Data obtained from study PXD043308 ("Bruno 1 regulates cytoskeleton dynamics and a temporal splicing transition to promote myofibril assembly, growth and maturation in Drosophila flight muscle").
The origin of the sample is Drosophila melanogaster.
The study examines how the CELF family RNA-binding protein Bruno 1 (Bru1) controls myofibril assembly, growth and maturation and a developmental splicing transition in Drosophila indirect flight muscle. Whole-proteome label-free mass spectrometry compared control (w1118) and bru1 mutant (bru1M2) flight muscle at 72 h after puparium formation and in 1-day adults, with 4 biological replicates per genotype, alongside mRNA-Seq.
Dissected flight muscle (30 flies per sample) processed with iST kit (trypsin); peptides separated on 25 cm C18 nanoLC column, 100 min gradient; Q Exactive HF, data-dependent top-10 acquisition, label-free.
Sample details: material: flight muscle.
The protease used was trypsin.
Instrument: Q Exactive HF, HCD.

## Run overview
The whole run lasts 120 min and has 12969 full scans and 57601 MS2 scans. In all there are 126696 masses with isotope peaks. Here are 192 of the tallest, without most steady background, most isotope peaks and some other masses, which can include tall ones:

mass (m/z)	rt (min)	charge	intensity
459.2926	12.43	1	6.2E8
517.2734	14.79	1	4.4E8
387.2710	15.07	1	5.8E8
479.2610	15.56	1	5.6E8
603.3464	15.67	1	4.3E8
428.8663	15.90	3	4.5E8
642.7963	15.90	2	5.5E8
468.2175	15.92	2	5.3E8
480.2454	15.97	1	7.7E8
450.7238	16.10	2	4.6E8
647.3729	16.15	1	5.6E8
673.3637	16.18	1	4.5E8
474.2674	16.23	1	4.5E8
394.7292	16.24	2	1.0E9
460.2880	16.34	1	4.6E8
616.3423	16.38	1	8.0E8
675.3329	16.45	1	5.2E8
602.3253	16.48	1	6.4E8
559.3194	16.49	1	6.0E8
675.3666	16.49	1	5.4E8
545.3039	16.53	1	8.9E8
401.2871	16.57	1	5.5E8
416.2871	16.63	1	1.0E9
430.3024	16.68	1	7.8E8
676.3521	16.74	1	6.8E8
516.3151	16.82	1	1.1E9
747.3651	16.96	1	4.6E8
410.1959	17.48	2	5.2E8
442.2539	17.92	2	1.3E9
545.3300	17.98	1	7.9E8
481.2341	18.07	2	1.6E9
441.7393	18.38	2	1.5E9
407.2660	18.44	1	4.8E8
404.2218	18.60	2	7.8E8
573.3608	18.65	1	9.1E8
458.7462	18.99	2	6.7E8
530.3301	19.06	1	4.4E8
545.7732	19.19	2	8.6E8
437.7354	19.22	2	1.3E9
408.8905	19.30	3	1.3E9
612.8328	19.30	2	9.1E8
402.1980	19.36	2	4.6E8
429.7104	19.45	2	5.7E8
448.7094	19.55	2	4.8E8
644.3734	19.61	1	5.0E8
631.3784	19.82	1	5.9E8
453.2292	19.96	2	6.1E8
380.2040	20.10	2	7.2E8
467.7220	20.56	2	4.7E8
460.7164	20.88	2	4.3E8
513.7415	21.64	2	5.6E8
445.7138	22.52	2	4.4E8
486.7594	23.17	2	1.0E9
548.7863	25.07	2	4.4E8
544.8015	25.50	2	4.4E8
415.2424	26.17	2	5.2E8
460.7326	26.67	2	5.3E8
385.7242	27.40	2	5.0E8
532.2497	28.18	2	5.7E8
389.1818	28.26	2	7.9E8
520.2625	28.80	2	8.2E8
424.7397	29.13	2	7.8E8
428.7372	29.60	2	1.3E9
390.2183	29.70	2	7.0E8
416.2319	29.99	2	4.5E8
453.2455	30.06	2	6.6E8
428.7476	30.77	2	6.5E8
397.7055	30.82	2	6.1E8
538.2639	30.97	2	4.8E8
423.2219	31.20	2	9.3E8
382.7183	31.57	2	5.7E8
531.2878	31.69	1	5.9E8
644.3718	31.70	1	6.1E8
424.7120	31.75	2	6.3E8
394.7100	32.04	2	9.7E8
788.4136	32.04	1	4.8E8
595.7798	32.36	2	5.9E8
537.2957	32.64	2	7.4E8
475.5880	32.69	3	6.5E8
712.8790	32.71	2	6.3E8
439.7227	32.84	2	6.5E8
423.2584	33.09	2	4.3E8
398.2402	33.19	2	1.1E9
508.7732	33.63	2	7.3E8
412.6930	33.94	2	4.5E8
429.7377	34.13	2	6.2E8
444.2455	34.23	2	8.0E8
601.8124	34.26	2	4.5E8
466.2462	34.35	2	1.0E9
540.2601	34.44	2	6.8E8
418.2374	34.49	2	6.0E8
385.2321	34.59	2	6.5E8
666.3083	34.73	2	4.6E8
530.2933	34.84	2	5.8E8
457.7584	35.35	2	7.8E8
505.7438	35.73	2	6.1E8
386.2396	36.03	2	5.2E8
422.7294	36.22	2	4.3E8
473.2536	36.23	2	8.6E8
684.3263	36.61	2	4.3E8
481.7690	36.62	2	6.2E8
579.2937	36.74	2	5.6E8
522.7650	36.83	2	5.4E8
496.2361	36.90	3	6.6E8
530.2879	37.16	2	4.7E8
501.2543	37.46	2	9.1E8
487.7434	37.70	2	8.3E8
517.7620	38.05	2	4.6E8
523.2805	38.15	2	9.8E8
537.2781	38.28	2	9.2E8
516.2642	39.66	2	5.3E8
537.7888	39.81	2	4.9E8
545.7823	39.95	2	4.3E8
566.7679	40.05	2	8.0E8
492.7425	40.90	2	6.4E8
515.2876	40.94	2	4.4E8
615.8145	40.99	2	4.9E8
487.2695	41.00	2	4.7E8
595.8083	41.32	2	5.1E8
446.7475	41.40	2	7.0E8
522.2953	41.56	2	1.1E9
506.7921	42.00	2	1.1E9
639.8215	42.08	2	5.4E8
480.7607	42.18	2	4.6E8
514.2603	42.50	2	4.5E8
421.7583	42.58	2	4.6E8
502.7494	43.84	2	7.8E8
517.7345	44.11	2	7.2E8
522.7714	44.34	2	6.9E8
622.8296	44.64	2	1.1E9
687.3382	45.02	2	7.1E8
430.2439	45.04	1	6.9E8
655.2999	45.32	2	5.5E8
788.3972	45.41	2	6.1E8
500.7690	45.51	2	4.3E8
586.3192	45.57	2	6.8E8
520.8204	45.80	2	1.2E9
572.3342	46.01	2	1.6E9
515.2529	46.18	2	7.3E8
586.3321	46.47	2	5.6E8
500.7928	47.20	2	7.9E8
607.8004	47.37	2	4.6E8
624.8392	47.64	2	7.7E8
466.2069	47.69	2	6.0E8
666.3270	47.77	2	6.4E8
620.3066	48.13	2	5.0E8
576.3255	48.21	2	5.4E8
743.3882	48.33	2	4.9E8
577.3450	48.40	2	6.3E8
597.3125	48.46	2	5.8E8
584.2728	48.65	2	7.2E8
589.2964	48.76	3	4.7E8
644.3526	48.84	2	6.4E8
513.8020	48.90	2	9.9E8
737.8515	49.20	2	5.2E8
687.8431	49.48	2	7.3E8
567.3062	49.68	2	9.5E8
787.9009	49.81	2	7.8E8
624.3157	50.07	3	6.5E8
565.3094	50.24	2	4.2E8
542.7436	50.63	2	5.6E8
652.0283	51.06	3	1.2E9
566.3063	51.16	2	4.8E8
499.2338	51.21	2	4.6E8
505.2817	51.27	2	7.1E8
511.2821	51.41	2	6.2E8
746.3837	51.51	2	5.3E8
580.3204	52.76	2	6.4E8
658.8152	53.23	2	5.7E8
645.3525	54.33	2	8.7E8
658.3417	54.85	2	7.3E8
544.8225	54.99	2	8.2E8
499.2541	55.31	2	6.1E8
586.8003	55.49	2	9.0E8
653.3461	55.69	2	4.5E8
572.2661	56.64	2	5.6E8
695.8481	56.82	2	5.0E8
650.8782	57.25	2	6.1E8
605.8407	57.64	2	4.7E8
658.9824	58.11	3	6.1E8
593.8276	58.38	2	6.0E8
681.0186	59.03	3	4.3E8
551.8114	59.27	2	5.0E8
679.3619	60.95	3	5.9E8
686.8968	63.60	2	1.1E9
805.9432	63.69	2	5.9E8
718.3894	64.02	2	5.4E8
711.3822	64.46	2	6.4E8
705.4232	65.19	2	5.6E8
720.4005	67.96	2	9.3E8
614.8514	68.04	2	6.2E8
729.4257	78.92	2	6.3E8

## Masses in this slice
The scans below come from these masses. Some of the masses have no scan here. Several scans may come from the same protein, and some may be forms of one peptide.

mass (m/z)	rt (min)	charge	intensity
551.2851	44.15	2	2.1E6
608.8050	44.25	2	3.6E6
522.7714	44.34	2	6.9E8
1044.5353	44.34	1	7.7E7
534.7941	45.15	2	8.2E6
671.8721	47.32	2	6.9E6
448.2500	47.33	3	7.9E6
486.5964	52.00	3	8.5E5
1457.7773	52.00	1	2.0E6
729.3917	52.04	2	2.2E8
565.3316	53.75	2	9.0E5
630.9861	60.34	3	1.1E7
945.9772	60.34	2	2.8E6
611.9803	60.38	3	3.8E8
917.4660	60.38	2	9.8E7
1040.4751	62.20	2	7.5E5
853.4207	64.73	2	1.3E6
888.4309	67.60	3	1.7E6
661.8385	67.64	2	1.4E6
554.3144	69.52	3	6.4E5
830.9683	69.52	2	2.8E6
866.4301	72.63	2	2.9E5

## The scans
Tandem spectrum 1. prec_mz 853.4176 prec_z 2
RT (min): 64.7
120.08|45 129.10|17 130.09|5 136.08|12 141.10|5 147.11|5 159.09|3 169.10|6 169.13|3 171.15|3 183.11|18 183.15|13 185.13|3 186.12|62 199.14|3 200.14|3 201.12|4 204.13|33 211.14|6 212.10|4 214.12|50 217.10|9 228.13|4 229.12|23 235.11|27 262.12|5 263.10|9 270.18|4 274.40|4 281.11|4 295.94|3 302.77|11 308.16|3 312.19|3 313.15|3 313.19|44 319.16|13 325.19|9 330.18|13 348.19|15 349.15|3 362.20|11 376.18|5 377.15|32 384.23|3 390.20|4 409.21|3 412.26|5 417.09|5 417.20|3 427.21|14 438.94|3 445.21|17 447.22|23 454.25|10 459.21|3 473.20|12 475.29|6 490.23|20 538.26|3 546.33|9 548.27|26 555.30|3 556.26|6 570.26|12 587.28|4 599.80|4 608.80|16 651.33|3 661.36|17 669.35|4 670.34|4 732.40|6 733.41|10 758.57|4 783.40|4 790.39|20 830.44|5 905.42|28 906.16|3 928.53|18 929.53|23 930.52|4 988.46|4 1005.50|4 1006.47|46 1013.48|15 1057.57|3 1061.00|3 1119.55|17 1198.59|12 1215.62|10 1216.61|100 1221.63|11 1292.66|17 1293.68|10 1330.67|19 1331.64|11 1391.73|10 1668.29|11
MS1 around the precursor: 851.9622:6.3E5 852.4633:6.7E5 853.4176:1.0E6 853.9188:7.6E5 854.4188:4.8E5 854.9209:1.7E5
Labelled peaks:
m/z 147.11: y1 +K
m/z 204.13: y2 +G
m/z 319.16: y3 +D
m/z 390.20: y4 +A
m/z 447.22: y5 +G
m/z 548.27: y6 +T
m/z 661.36: y7 +L
m/z 790.39: y8 +E
m/z 905.42: y9 +D
m/z 1006.47: y10 +T
m/z 1119.55: y11 +L
m/z 1216.61: y12 +P
m/z 608.80: y12^2+
m/z 1330.67: y13 +N
m/z 229.12: b2 +LD
m/z 376.18: b3 +F
m/z 490.23: b4 +N
m/z 587.28: b5 +P
m/z 129.10: y1-18
m/z 130.09: y1-17
m/z 186.12: y2-18
m/z 988.46: y10-18
m/z 1198.59: y12-18
m/z 599.80: y12-18^2+
m/z 473.20: b4-17
m/z 570.26: b5-17
m/z 783.40: b7-18
m/z 201.12: a2
m/z 348.19: a3
m/z 183.15: PL-28 internal
m/z 211.14: PL internal
m/z 212.10: NP internal
m/z 235.11: DF-28 internal
m/z 262.12: FN internal
m/z 263.10: DF internal
m/z 312.19: PLT internal
m/z 325.19: NPL internal
m/z 377.15: DFN internal
m/z 459.21: LTDE internal
m/z 556.26: PLTDE internal
m/z 669.35: PLTDEL internal
m/z 120.08: Imm-F
Peptide call: LDFNPLTDELTGADGK
Match confidence: high, 99%
Close rivals: none

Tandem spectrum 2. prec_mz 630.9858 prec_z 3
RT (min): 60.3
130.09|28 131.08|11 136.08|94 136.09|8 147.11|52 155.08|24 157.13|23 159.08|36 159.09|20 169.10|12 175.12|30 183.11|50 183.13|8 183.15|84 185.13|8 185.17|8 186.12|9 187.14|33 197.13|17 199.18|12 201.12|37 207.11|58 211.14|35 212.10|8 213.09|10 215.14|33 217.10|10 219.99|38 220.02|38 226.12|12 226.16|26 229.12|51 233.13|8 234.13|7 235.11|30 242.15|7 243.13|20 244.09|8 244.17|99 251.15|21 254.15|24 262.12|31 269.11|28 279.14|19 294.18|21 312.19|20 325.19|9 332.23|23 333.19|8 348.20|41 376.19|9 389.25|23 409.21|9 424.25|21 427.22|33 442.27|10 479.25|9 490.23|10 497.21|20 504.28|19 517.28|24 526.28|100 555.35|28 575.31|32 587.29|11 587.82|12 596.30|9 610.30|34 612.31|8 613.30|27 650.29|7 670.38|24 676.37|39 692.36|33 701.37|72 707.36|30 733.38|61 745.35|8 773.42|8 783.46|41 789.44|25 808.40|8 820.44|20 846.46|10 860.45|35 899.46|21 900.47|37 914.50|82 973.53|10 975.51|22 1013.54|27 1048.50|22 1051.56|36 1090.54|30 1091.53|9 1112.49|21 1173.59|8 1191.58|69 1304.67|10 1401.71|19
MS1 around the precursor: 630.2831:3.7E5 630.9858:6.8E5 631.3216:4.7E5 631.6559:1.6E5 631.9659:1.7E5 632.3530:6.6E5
Relative to scan 1, the neutral mass is about 185.11 Da heavier. The peaks in common include that scan's b2, b3, b4, b5 and y1. Shifted by that mass: scan 1's y2 to 389.25 (y3 here), y3 to 504.28 (y4 here), y4 to 575.31 (y5 here), y6 to 733.38 (y7 here), y7 to 846.46 (y8 here).
Labelled peaks:
m/z 147.11: y1 +K
m/z 332.23: y2 +K(+57.02)
m/z 389.25: y3 +G
m/z 504.28: y4 +D
m/z 575.31: y5 +A
m/z 733.38: y7 +TG
m/z 846.46: y8 +L
m/z 975.51: y9 +E
m/z 1090.54: y10 +D
m/z 1191.58: y11 +T
m/z 596.30: y11^2+
m/z 1304.67: y12 +L
m/z 1401.71: y13 +P
m/z 701.37: y13^2+
m/z 229.12: b2 +LD
m/z 376.19: b3 +F
m/z 490.23: b4 +N
m/z 587.29: b5 +P
m/z 130.09: y1-17
m/z 479.25: y9-18^2+
m/z 1173.59: y11-18
m/z 692.36: y13-18^2+
m/z 201.12: a2
m/z 244.09: GAD internal
m/z 294.18: PLT-18 internal
m/z 312.19: PLT internal
m/z 325.19: NPL internal
m/z 427.22: PLTD internal
Peptide call: LDFNPLTDELTGADGK(+57.02)K
Match confidence: fairly high, 85%
Close rivals: none

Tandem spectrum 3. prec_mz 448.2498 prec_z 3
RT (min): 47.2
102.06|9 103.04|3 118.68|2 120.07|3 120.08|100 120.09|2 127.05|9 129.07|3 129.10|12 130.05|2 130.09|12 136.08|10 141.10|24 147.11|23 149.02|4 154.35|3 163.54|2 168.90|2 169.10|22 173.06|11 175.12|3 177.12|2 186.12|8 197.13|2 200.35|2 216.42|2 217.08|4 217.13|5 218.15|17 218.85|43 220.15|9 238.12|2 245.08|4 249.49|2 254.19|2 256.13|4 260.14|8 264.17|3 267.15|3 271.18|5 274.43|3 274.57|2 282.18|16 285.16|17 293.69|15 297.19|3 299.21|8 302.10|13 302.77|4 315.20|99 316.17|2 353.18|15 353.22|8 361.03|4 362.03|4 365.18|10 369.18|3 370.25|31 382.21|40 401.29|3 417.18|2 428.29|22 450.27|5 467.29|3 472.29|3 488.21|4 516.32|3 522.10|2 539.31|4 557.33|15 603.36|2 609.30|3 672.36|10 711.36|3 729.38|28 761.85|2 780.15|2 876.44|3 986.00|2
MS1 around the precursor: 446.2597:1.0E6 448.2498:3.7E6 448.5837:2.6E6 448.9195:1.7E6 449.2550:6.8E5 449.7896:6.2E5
Labelled peaks:
m/z 147.11: y1 +K
m/z 218.15: y2 +A
m/z 315.20: y3 +P
m/z 428.29: y4 +L
m/z 557.33: y5 +E
m/z 672.36: y6 +D
m/z 729.38: y7 +G
m/z 876.44: y8 +F
m/z 299.21: b2 +LK(+57.02)
m/z 370.25: b3 +A
m/z 467.29: b4 +P
m/z 129.10: y1-18
m/z 130.09: y1-17
m/z 297.19: y3-18
m/z 539.31: y5-18
m/z 711.36: y7-18
m/z 282.18: b2-17
m/z 141.10: b2-18^2+
m/z 353.22: b3-17
m/z 450.27: b4-17
m/z 169.10: AP internal
m/z 173.06: GD internal
m/z 217.08: DE-28 internal
m/z 245.08: DE internal
m/z 302.10: GDE internal
m/z 417.18: PFGD internal
m/z 102.06: Imm-E
m/z 120.08: Imm-F
Peptide call: LK(+57.02)APFGDELPAK
Match confidence: low, 60%
Close rivals: (+57.02)-LKAPFGDELPAK [very low, 15%]

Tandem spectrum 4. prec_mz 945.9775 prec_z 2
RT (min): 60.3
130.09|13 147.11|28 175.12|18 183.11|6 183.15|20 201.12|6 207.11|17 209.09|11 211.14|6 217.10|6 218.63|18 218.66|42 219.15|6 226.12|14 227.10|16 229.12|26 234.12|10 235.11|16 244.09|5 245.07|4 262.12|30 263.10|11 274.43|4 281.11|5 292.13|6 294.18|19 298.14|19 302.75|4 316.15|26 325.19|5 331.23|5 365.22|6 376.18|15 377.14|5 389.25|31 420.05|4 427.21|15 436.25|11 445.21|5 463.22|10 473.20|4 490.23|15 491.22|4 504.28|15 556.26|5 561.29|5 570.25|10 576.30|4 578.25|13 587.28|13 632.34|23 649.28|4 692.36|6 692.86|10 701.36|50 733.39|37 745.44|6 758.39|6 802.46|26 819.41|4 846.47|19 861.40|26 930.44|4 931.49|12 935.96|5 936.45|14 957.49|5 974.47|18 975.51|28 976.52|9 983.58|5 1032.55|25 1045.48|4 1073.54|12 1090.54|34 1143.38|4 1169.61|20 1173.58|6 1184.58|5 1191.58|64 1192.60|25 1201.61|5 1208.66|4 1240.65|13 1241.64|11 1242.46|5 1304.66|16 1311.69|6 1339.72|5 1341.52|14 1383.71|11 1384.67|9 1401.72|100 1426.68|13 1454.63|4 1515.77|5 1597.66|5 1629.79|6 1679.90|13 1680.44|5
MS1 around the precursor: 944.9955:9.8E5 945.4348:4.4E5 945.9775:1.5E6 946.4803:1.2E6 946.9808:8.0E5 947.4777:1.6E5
Same neutral mass as scan 2, in a different charge state and at about the same time. The peaks in common include scan 2's y7, y8, y9, y10, y11, y12, y13 and y13^2+.
Labelled peaks:
m/z 147.11: y1 +K
m/z 389.25: y3 +GK(+57.02)
m/z 504.28: y4 +D
m/z 632.34: y6 +GA
m/z 733.39: y7 +T
m/z 846.47: y8 +L
m/z 975.51: y9 +E
m/z 1090.54: y10 +D
m/z 1191.58: y11 +T
m/z 1304.66: y12 +L
m/z 1401.72: y13 +P
m/z 701.36: y13^2+
m/z 1515.77: y14 +N
m/z 758.39: y14^2+
m/z 229.12: b2 +LD
m/z 376.18: b3 +F
m/z 490.23: b4 +N
m/z 587.28: b5 +P
m/z 1045.48: b9
m/z 130.09: y1-17
m/z 957.49: y9-18
m/z 1173.58: y11-18
m/z 1383.71: y13-18
m/z 692.36: y13-18^2+
m/z 473.20: b4-17
m/z 570.25: b5-17
m/z 201.12: a2
m/z 183.15: PL-28 internal
m/z 211.14: PL internal
m/z 234.12: FN-28 internal
m/z 235.11: DF-28 internal
m/z 244.09: GAD internal
m/z 262.12: FN internal
m/z 263.10: DF internal
m/z 325.19: NPL internal
m/z 377.14: DFN internal
m/z 556.26: PLTDE internal
Peptide call: LDFNPLTDELTGADGK(+57.02)K
Match confidence: medium, 75%
Close rivals: none

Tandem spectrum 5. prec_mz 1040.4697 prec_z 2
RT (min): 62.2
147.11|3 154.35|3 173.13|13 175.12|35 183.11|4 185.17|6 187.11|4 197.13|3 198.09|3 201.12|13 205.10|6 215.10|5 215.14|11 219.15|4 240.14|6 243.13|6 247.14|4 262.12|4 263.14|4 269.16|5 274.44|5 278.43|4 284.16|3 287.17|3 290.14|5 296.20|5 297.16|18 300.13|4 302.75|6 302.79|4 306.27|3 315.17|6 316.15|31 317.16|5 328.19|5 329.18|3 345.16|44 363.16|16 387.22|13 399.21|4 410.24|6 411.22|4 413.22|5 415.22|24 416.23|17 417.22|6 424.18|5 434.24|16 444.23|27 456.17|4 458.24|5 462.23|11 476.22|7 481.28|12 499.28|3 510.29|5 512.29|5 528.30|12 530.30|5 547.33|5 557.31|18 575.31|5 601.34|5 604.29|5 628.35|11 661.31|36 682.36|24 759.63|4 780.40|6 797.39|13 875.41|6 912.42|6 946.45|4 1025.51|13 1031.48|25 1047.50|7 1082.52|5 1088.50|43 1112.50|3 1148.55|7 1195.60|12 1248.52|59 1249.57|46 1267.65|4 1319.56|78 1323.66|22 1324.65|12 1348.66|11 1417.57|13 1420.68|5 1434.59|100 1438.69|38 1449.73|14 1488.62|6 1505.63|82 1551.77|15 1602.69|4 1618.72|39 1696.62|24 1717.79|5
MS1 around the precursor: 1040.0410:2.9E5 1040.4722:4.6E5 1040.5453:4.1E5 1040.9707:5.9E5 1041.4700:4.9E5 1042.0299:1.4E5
Labelled peaks:
m/z 175.12: y1 +R
m/z 290.14: y2 +D
m/z 476.22: y3 +W
m/z 604.29: y4 +Q
m/z 661.31: y5 +G
m/z 1031.48: y8 +PC(+57.02)I
m/z 1088.50: y9 +G
m/z 1248.52: y10 +C(+57.02)
m/z 1319.56: y11 +A
m/z 1434.59: y12 +N(+0.98)
m/z 1505.63: y13 +A
m/z 1618.72: y14 +L
m/z 1717.79: y15 +V
m/z 205.10: b2 +FG
m/z 262.12: b3 +G
m/z 363.16: b4 +T
m/z 462.23: b5 +V
m/z 575.31: b6 +L
m/z 1417.57: y12-17
m/z 1488.62: y13-17
m/z 345.16: b4-18
m/z 444.23: b5-18
m/z 557.31: b6-18
m/z 628.35: b7-18
m/z 434.24: a5
m/z 547.33: a6
m/z 173.13: TV-28 internal
m/z 183.11: TV-18 internal
m/z 201.12: TV internal
m/z 315.17: GGTV internal
Peptide call: FGGTVLAN(+0.98)AC(+57.02)GPC(+57.02)IGQWDR
Match confidence: high, 99%
Close rivals: none

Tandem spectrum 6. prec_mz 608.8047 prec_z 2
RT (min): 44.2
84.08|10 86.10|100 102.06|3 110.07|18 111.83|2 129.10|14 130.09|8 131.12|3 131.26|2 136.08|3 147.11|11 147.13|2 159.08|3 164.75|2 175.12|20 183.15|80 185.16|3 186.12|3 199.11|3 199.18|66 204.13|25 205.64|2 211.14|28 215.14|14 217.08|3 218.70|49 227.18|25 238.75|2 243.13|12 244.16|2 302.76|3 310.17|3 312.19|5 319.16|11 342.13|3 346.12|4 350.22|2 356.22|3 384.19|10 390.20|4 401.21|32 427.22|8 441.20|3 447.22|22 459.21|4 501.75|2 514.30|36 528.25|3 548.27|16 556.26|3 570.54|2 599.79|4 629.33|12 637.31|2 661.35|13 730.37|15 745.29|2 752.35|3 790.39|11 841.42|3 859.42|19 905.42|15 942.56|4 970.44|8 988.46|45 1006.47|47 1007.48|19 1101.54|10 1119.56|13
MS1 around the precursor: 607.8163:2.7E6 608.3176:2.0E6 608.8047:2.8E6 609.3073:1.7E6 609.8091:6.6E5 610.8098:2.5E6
Relative to scan 1, the neutral mass is about 489.23 Da lighter. Shared peaks include scan 1's y4, y5, y6, y7, y8, y9, y10 and y11.
Labelled peaks:
m/z 147.11: y1 +K
m/z 204.13: y2 +G
m/z 319.16: y3 +D
m/z 390.20: y4 +A
m/z 447.22: y5 +G
m/z 548.27: y6 +T
m/z 661.35: y7 +L
m/z 790.39: y8 +E
m/z 905.42: y9 +D
m/z 1006.47: y10 +T
m/z 1119.56: y11 +L
m/z 211.14: b2 +PL
m/z 312.19: b3 +T
m/z 427.22: b4 +D
m/z 556.26: b5 +E
m/z 129.10: y1-18
m/z 130.09: y1-17
m/z 186.12: y2-18
m/z 988.46: y10-18
m/z 1101.54: y11-18
m/z 183.15: a2
m/z 599.79: precursor-18^2+
m/z 159.08: TG internal
m/z 215.14: LT internal
m/z 217.08: TD internal
m/z 243.13: EL internal
m/z 346.12: TDE internal
m/z 459.21: LTDE internal
m/z 84.08: Imm-K-17
m/z 86.10: Imm-L/I
m/z 102.06: Imm-E
Peptide call: PLTDELTGADGK
Match confidence: high, 99%
Close rivals: none

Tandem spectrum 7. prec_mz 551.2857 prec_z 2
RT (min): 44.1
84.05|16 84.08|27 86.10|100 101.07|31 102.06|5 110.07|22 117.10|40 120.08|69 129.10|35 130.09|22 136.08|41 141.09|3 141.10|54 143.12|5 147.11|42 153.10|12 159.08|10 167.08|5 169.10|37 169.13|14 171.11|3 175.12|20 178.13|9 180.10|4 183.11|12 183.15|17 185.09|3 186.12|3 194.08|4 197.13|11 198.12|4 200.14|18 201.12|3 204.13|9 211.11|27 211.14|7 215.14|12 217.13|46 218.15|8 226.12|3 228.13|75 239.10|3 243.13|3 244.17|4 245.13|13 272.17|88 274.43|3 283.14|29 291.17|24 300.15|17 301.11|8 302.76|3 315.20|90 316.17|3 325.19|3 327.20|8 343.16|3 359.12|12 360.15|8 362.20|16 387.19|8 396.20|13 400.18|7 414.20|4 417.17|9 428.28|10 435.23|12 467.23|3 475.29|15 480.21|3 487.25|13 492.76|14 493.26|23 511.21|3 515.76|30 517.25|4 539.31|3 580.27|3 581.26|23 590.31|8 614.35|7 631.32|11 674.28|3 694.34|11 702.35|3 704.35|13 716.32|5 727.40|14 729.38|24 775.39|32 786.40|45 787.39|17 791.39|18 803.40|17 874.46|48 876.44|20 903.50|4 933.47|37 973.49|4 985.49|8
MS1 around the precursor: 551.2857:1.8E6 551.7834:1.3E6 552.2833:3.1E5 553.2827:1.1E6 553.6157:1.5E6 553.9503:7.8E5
Labelled peaks:
m/z 147.11: y1 +K
m/z 218.15: y2 +A
m/z 315.20: y3 +P
m/z 428.28: y4 +L
m/z 614.35: y5 +E(+57.02)
m/z 729.38: y6 +D
m/z 786.40: y7 +G
m/z 933.47: y8 +F
m/z 467.23: y8^2+
m/z 515.76: y9^2+ +P
m/z 169.10: b2 +AP
m/z 316.17: b3 +F
m/z 674.28: b6 +GDE(+57.02)
m/z 129.10: y1-18
m/z 130.09: y1-17
m/z 200.14: y2-18
m/z 201.12: y2-17
m/z 141.10: a2
m/z 359.12: GDE(+57.02) internal
m/z 417.17: PFGD internal
m/z 716.32: PFGDE(+57.02)L internal
m/z 84.08: Imm-K-17
m/z 86.10: Imm-L/I
m/z 120.08: Imm-F
Peptide call: APFGDE(+57.02)LPAK
Match confidence: medium, 75%
Close rivals: none

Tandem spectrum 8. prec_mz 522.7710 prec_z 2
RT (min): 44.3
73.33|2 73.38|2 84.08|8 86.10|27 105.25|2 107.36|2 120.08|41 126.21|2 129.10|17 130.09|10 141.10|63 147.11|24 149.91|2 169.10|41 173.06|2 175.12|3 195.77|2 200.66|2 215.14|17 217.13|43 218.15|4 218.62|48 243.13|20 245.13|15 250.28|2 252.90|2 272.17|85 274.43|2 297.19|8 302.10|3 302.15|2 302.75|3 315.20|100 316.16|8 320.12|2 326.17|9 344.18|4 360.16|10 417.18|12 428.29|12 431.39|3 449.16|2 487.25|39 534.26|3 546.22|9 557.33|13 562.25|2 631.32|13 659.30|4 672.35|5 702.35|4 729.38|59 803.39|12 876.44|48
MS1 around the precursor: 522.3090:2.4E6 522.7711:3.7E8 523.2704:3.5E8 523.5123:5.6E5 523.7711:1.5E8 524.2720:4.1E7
Labelled peaks:
m/z 147.11: y1 +K
m/z 218.15: y2 +A
m/z 315.20: y3 +P
m/z 428.29: y4 +L
m/z 557.33: y5 +E
m/z 672.35: y6 +D
m/z 729.38: y7 +G
m/z 876.44: y8 +F
m/z 487.25: y9^2+ +P
m/z 169.10: b2 +AP
m/z 316.16: b3 +F
m/z 129.10: y1-18
m/z 130.09: y1-17
m/z 297.19: y3-18
m/z 141.10: a2
m/z 173.06: GD internal
m/z 215.14: EL-28 internal
m/z 217.13: PF-28 internal
m/z 243.13: EL internal
m/z 245.13: PF internal
m/z 302.10: GDE internal
m/z 320.12: FGD internal
m/z 417.18: PFGD internal
m/z 449.16: FGDE internal
m/z 546.22: PFGDE internal
m/z 659.30: PFGDEL internal
m/z 84.08: Imm-K-17
m/z 86.10: Imm-L/I
m/z 120.08: Imm-F
Peptide call: APFGDELPAK
Match confidence: high, 99%
Close rivals: none

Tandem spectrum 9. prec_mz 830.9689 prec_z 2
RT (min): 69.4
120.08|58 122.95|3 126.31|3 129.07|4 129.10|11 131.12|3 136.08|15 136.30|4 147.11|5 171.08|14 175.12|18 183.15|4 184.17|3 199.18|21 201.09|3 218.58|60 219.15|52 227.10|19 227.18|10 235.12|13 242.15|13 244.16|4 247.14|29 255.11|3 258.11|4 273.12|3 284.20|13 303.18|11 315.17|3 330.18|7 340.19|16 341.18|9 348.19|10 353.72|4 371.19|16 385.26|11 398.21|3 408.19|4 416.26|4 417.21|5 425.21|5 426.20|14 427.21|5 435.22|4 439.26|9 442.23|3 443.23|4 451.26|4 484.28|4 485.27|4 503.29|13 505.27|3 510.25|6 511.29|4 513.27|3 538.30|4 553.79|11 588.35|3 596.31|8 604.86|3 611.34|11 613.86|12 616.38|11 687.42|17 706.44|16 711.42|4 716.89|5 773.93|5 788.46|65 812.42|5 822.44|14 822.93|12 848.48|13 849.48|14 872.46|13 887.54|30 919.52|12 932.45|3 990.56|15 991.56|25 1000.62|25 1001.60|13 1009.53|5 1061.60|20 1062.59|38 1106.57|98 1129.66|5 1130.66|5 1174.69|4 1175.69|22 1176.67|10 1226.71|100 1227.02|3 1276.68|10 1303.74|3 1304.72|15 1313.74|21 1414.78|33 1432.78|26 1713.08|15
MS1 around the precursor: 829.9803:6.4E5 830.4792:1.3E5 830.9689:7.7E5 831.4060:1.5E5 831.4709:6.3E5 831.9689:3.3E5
Labelled peaks:
m/z 175.12: y1 +R
m/z 303.18: y3 +AG
m/z 416.26: y4 +I
m/z 503.29: y5 +S
m/z 616.38: y6 +L
m/z 687.42: y7 +A
m/z 788.46: y8 +T
m/z 887.54: y9 +V
m/z 1000.62: y10 +L
m/z 1129.66: y11 +E
m/z 1226.71: y12 +P
m/z 613.86: y12^2+
m/z 1313.74: y13 +S
m/z 1414.78: y14 +T
m/z 247.14: b2 +FV
m/z 348.19: b3 +T
m/z 435.22: b4 +S
m/z 604.86: y12-18^2+
m/z 330.18: b3-18
m/z 417.21: b4-18
m/z 219.15: a2
m/z 822.44: precursor-17^2+
m/z 242.15: IAG internal
m/z 340.19: PEL internal
m/z 439.26: PELV internal
m/z 611.34: PELVTA internal
m/z 120.08: Imm-F
m/z 1130.66: y11 M+1
Peptide call: FVTSPELVTALSIAGR
Match confidence: high, 99%
Close rivals: none

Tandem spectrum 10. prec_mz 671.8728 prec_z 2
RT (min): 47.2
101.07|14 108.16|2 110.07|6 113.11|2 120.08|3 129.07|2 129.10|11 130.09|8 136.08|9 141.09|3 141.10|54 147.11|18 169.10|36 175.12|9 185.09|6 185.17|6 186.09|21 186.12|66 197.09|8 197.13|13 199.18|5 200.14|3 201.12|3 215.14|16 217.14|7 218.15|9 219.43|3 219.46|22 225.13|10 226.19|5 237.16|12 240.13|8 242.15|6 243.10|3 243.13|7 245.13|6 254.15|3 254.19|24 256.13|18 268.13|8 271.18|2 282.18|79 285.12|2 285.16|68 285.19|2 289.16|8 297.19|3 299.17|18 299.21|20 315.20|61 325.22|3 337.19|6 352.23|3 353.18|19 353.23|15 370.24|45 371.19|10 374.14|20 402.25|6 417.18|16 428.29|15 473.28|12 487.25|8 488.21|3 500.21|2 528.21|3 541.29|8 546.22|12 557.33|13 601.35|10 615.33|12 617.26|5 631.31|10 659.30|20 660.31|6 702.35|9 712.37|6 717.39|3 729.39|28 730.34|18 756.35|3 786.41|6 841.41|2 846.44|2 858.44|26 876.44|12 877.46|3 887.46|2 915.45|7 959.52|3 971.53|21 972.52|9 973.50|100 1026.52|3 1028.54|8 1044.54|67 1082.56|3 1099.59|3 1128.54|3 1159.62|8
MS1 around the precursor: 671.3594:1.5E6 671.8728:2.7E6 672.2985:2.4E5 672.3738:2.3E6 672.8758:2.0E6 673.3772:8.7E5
Against scan 8, the neutral mass is about 298.20 Da heavier. Recurring here: that scan's y1, y2, y3, y4, y5, y8 and y9^2+.
Labelled peaks:
m/z 147.11: y1 +K
m/z 218.15: y2 +A
m/z 315.20: y3 +P
m/z 428.29: y4 +L
m/z 557.33: y5 +E
m/z 876.44: y8 +FGD
m/z 973.50: y9 +P
m/z 487.25: y9^2+
m/z 1044.54: y10 +A
m/z 615.33: y11^2+ +K(+57.02)
m/z 299.21: b2 +LK(+57.02)
m/z 370.24: b3 +A
m/z 786.41: b7
m/z 915.45: b8 +E
m/z 1028.54: b9 +L
m/z 129.10: y1-18
m/z 130.09: y1-17
m/z 200.14: y2-18
m/z 201.12: y2-17
m/z 297.19: y3-18
m/z 1026.52: y10-18
m/z 282.18: b2-17
m/z 352.23: b3-18
m/z 887.46: a8
m/z 417.18: PFGD internal
m/z 546.22: PFGDE internal
m/z 659.30: PFGDEL internal
m/z 120.08: Imm-F
Peptide call: LK(+57.02)APFGDELPAK
Match confidence: medium, 75%
Close rivals: none

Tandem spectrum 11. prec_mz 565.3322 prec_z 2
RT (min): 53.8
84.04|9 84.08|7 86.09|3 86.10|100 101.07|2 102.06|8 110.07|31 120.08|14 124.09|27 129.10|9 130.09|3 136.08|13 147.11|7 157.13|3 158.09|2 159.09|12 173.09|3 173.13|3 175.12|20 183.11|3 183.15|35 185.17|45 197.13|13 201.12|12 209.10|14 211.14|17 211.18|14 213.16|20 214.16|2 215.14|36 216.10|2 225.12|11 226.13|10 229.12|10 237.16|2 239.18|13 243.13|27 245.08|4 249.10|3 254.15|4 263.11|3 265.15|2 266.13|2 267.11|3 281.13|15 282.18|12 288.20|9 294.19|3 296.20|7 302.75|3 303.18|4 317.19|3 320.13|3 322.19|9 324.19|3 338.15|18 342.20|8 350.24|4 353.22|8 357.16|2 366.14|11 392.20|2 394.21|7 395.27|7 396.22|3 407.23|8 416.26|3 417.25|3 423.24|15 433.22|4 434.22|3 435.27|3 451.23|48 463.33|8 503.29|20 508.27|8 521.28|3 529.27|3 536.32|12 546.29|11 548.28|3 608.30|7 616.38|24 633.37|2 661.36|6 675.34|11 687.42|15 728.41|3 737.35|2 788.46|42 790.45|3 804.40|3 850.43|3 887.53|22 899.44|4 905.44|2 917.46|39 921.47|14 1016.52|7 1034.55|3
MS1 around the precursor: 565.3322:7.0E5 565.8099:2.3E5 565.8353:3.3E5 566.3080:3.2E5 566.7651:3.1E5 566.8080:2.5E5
Relative to scan 9, this peptide measures about 531.27 Da lighter. Recurring here: scan 9's y1, y3, y4, y5, y6, y7, y8 and y9.
Labelled peaks:
m/z 175.12: y1 +R
m/z 303.18: y3 +AG
m/z 416.26: y4 +I
m/z 503.29: y5 +S
m/z 616.38: y6 +L
m/z 687.42: y7 +A
m/z 788.46: y8 +T
m/z 887.53: y9 +V
m/z 243.13: b2 +EL
m/z 342.20: b3 +V
m/z 158.09: y1-17
m/z 435.27: y9-18^2+
m/z 225.12: b2-18
m/z 102.06: a1
m/z 215.14: a2
m/z 84.04: Imm-E-18
m/z 86.10: Imm-L/I
Peptide call: ELVTALSIAGR
Match confidence: high, 99%
Close rivals: none

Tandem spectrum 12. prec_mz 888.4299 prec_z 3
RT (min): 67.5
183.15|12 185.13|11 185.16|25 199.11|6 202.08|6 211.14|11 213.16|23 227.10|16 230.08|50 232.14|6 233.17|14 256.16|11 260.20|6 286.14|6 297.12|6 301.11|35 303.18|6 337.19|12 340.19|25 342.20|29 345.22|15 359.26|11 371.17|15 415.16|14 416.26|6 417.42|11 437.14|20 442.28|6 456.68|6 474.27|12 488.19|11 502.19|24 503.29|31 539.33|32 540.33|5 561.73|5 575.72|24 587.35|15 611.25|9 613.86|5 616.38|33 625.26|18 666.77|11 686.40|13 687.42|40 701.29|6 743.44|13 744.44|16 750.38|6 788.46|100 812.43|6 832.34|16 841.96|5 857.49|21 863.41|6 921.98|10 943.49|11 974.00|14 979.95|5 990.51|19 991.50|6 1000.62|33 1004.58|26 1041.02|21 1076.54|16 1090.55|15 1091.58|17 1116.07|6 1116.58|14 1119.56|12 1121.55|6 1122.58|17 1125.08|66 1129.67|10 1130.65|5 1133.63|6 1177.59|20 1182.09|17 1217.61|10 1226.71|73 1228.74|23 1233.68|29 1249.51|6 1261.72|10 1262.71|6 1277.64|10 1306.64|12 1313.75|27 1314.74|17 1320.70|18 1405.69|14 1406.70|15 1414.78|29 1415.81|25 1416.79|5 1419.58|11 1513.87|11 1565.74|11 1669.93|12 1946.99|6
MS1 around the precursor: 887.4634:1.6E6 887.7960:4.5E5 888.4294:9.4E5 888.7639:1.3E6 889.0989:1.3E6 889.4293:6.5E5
Labelled peaks: no ion series assigned
Peptide call: no reliable match

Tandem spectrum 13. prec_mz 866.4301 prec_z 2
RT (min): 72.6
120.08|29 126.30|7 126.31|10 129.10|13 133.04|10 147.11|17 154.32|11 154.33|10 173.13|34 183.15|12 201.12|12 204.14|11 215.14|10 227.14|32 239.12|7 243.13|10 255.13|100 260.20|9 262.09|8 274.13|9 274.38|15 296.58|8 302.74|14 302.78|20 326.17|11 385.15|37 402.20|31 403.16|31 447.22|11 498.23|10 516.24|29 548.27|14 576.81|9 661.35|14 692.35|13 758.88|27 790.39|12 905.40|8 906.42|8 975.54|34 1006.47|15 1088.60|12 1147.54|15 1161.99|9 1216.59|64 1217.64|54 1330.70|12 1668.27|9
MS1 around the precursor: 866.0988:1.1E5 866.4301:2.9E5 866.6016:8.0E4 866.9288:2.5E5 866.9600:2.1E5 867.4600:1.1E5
Against scan 1, this peptide measures about 26.03 Da heavier. Recurring here: scan 1's y2, y5, y6, y7, y8, y9, y10 and y12. Moved by the same mass: that scan's b3 to 402.20, b4 to 516.24.
Labelled peaks:
m/z 147.11: y1 +K
m/z 204.14: y2 +G
m/z 447.22: y5 +GAD
m/z 548.27: y6 +T
m/z 661.35: y7 +L
m/z 790.39: y8 +E
m/z 905.40: y9 +D
m/z 1006.47: y10 +T
m/z 1216.59: y12 +PL
m/z 255.13: b2 +(+26.02)-LD
m/z 402.20: b3 +F
m/z 516.24: b4 +N
m/z 129.10: y1-18
m/z 498.23: b4-18
m/z 227.14: a2
m/z 215.14: LT internal
m/z 243.13: EL internal
m/z 120.08: Imm-F
Peptide call: (+26.02)-LDFNPLTDELTGADGK
Match confidence: fairly high, 85%
Close rivals: none

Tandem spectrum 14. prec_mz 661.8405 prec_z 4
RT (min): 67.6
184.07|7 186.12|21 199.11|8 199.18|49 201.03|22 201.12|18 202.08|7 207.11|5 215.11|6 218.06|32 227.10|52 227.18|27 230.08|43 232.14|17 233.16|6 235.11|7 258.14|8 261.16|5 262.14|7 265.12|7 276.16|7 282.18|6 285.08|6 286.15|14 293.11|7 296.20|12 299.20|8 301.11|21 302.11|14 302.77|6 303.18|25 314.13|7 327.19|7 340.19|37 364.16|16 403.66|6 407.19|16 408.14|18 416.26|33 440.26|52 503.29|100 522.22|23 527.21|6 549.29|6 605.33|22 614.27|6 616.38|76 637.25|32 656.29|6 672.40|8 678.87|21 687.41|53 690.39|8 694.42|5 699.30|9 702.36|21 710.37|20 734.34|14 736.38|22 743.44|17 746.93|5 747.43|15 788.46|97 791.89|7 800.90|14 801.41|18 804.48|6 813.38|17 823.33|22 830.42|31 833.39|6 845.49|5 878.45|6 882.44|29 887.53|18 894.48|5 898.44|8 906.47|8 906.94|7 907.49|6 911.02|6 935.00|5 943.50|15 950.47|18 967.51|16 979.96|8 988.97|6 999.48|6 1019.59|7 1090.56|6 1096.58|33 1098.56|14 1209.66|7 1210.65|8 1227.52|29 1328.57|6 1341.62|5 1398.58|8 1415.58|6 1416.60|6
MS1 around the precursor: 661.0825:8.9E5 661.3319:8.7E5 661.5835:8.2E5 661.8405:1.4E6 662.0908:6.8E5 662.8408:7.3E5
Labelled peaks:
m/z 232.14: y2 +GR
m/z 303.18: y3 +A
m/z 416.26: y4 +I
m/z 503.29: y5 +S
m/z 616.38: y6 +L
m/z 687.41: y7 +A
m/z 788.46: y8 +T
m/z 887.53: y9 +V
m/z 230.08: b2 +ND
m/z 301.11: b3 +A
m/z 1227.52: b11
m/z 1328.57: b12 +T
m/z 215.11: y2-17
m/z 286.15: y3-17
m/z 1398.58: b13-17
m/z 699.30: b13-18^2+
m/z 202.08: a2
m/z 314.13: SPE internal
m/z 340.19: PEL internal
Peptide call: NDANPATHC(+57.02)FVTSPELVTALSIAGR selected as M+3
Match confidence: fairly high, 90%
Close rivals: none

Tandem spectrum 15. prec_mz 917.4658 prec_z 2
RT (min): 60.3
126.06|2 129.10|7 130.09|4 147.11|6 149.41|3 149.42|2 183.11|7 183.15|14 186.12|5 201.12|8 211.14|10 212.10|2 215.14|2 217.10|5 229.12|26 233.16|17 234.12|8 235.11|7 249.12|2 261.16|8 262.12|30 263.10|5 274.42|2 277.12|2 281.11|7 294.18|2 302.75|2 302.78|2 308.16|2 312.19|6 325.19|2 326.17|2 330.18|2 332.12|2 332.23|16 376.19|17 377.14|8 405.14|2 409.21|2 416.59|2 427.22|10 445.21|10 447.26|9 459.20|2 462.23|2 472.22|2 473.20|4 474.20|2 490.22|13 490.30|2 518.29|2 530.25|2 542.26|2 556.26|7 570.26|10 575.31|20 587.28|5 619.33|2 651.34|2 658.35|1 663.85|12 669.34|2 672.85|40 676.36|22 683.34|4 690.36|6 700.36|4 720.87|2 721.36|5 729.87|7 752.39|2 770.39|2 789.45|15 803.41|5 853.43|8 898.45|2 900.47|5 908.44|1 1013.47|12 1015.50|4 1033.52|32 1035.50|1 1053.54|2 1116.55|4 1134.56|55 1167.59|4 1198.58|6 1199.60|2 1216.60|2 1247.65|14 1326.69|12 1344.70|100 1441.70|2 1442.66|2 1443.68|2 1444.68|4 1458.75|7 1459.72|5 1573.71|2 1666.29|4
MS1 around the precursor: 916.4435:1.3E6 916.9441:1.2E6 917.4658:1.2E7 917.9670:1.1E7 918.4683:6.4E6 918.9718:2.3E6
Relative to scan 2, this peptide measures about 57.02 Da lighter. The peaks in common include that scan's b2, b3, b5 and y1. Shifted by that mass: scan 2's y3 to 332.23, y4 to 447.26, y5 to 518.29, y7 to 676.36, y8 to 789.45.
Labelled peaks:
m/z 147.11: y1 +K
m/z 332.23: y3 +GK
m/z 447.26: y4 +D
m/z 518.29: y5 +A
m/z 575.31: y6 +G
m/z 676.36: y7 +T
m/z 789.45: y8 +L
m/z 1033.52: y10 +DE
m/z 1134.56: y11 +T
m/z 1247.65: y12 +L
m/z 1344.70: y13 +P
m/z 672.85: y13^2+
m/z 1458.75: y14 +N
m/z 729.87: y14^2+
m/z 803.41: y15^2+ +F
m/z 229.12: b2 +LD
m/z 376.19: b3 +F
m/z 587.28: b5 +NP
m/z 700.36: b6 +L
m/z 129.10: y1-18
m/z 130.09: y1-17
m/z 658.35: y7-18
m/z 900.47: y9-18
m/z 1015.50: y10-18
m/z 1116.55: y11-18
m/z 1326.69: y13-18
m/z 663.85: y13-18^2+
m/z 1441.70: y14-17
m/z 720.87: y14-18^2+
m/z 721.36: y14-17^2+
m/z 472.22: b4-18
m/z 473.20: b4-17
m/z 570.26: b5-17
m/z 683.34: b6-17
m/z 201.12: a2
m/z 183.15: PL-28 internal
m/z 186.12: GK internal
m/z 211.14: PL internal
m/z 212.10: NP internal
m/z 215.14: LT internal
m/z 234.12: FN-28 internal
m/z 235.11: DF-28 internal
m/z 262.12: FN internal
m/z 263.10: DF internal
m/z 294.18: PLT-18 internal
m/z 312.19: PLT internal
m/z 325.19: NPL internal
m/z 377.14: DFN internal
m/z 427.22: PLTD internal
m/z 459.20: LTDE internal
m/z 474.20: DFNP internal
m/z 556.26: PLTDE internal
m/z 669.34: PLTDEL internal
Peptide call: LDFNPLTDELTGADGKK
Match confidence: high, 99%
Close rivals: none
Likely interfering peptide: LFEGGYNTVYAETLEK, 2+, precursor 917.45. Ions: b2 261.16, y5 619.33, y6 690.36, y7 853.43, y10 1167.59

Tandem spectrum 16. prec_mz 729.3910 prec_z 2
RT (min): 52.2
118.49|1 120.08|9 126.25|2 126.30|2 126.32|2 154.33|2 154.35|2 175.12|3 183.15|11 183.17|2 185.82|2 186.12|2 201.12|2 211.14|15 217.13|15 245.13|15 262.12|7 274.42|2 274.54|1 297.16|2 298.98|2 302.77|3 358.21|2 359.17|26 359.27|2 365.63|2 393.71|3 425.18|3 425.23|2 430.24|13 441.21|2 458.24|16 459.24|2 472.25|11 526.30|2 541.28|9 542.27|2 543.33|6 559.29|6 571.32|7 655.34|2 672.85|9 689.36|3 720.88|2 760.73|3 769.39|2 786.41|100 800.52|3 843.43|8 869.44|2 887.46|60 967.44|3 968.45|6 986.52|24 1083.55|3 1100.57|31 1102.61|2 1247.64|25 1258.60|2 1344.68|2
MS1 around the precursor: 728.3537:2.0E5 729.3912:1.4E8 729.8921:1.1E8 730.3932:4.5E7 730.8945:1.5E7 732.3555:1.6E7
Labelled peaks:
m/z 175.12: y1 +R
m/z 689.36: y6
m/z 786.41: y7 +P
m/z 393.71: y7^2+
m/z 887.46: y8 +T
m/z 986.52: y9 +V
m/z 1100.57: y10 +N
m/z 1247.64: y11 +F
m/z 1344.68: y12 +P
m/z 672.85: y12^2+
m/z 211.14: b2 +IP
m/z 358.21: b3 +F
m/z 472.25: b4 +N
m/z 571.32: b5 +V
m/z 769.39: y7-17
m/z 869.44: y8-18
m/z 1083.55: y10-17
m/z 542.27: y10-17^2+
m/z 655.34: b6-17
m/z 183.15: a2
m/z 543.33: a5
m/z 720.88: precursor-17^2+
m/z 201.12: VT internal
m/z 217.13: PF-28 internal
m/z 245.13: PF internal
m/z 262.12: FN internal
m/z 359.17: PFN internal
m/z 458.24: PFNV internal
m/z 559.29: PFNVT internal
m/z 120.08: Imm-F
Peptide call: IPFNVTPGSEQIR
Match confidence: high, 99%
Close rivals: none

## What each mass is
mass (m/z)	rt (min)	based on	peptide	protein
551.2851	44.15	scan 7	APFGDE(+57.02)LPAK (uncertain)	mAcon1, if the peptide is right
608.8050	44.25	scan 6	PLTDELTGADGK	mAcon1
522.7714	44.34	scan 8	APFGDELPAK	mAcon1
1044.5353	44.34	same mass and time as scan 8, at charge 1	APFGDELPAK	mAcon1
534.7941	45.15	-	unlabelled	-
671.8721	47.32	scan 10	LK(+57.02)APFGDELPAK (uncertain)	mAcon1, if the peptide is right
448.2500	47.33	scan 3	LK(+57.02)APFGDELPAK (uncertain)	mAcon1, if the peptide is right
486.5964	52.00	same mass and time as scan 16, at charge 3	IPFNVTPGSEQIR	mAcon1
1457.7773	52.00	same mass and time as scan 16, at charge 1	IPFNVTPGSEQIR	mAcon1
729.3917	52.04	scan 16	IPFNVTPGSEQIR	mAcon1
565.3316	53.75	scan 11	ELVTALSIAGR	mAcon1
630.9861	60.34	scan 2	LDFNPLTDELTGADGK(+57.02)K	mAcon1
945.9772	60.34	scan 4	LDFNPLTDELTGADGK(+57.02)K (uncertain)	mAcon1, if the peptide is right
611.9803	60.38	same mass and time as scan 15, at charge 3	LDFNPLTDELTGADGKK	mAcon1
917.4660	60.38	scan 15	LDFNPLTDELTGADGKK	mAcon1
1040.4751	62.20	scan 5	FGGTVLAN(+0.98)AC(+57.02)GPC(+57.02)IGQWDR	mAcon1
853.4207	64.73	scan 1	LDFNPLTDELTGADGK	mAcon1
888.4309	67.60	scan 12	unlabelled	-
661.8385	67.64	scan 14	NDANPATHC(+57.02)FVTSPELVTALSIAGR selected as M+3	mAcon1
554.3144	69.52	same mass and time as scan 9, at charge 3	FVTSPELVTALSIAGR	mAcon1
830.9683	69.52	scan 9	FVTSPELVTALSIAGR	mAcon1
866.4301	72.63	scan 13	(+26.02)-LDFNPLTDELTGADGK	mAcon1

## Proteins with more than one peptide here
- Scans 1, 2, 5, 6, 8, 9, 11, 13, 14, 15 and 16: 9 peptides of Aconitate hydratase, mitochondrial (mAcon1, Q9VIE8). These scans cover residues 420-432, 447-465, 488-529 and 534-543 of its 787 residues. Scans 3, 4, 7 and 10 may belong here too.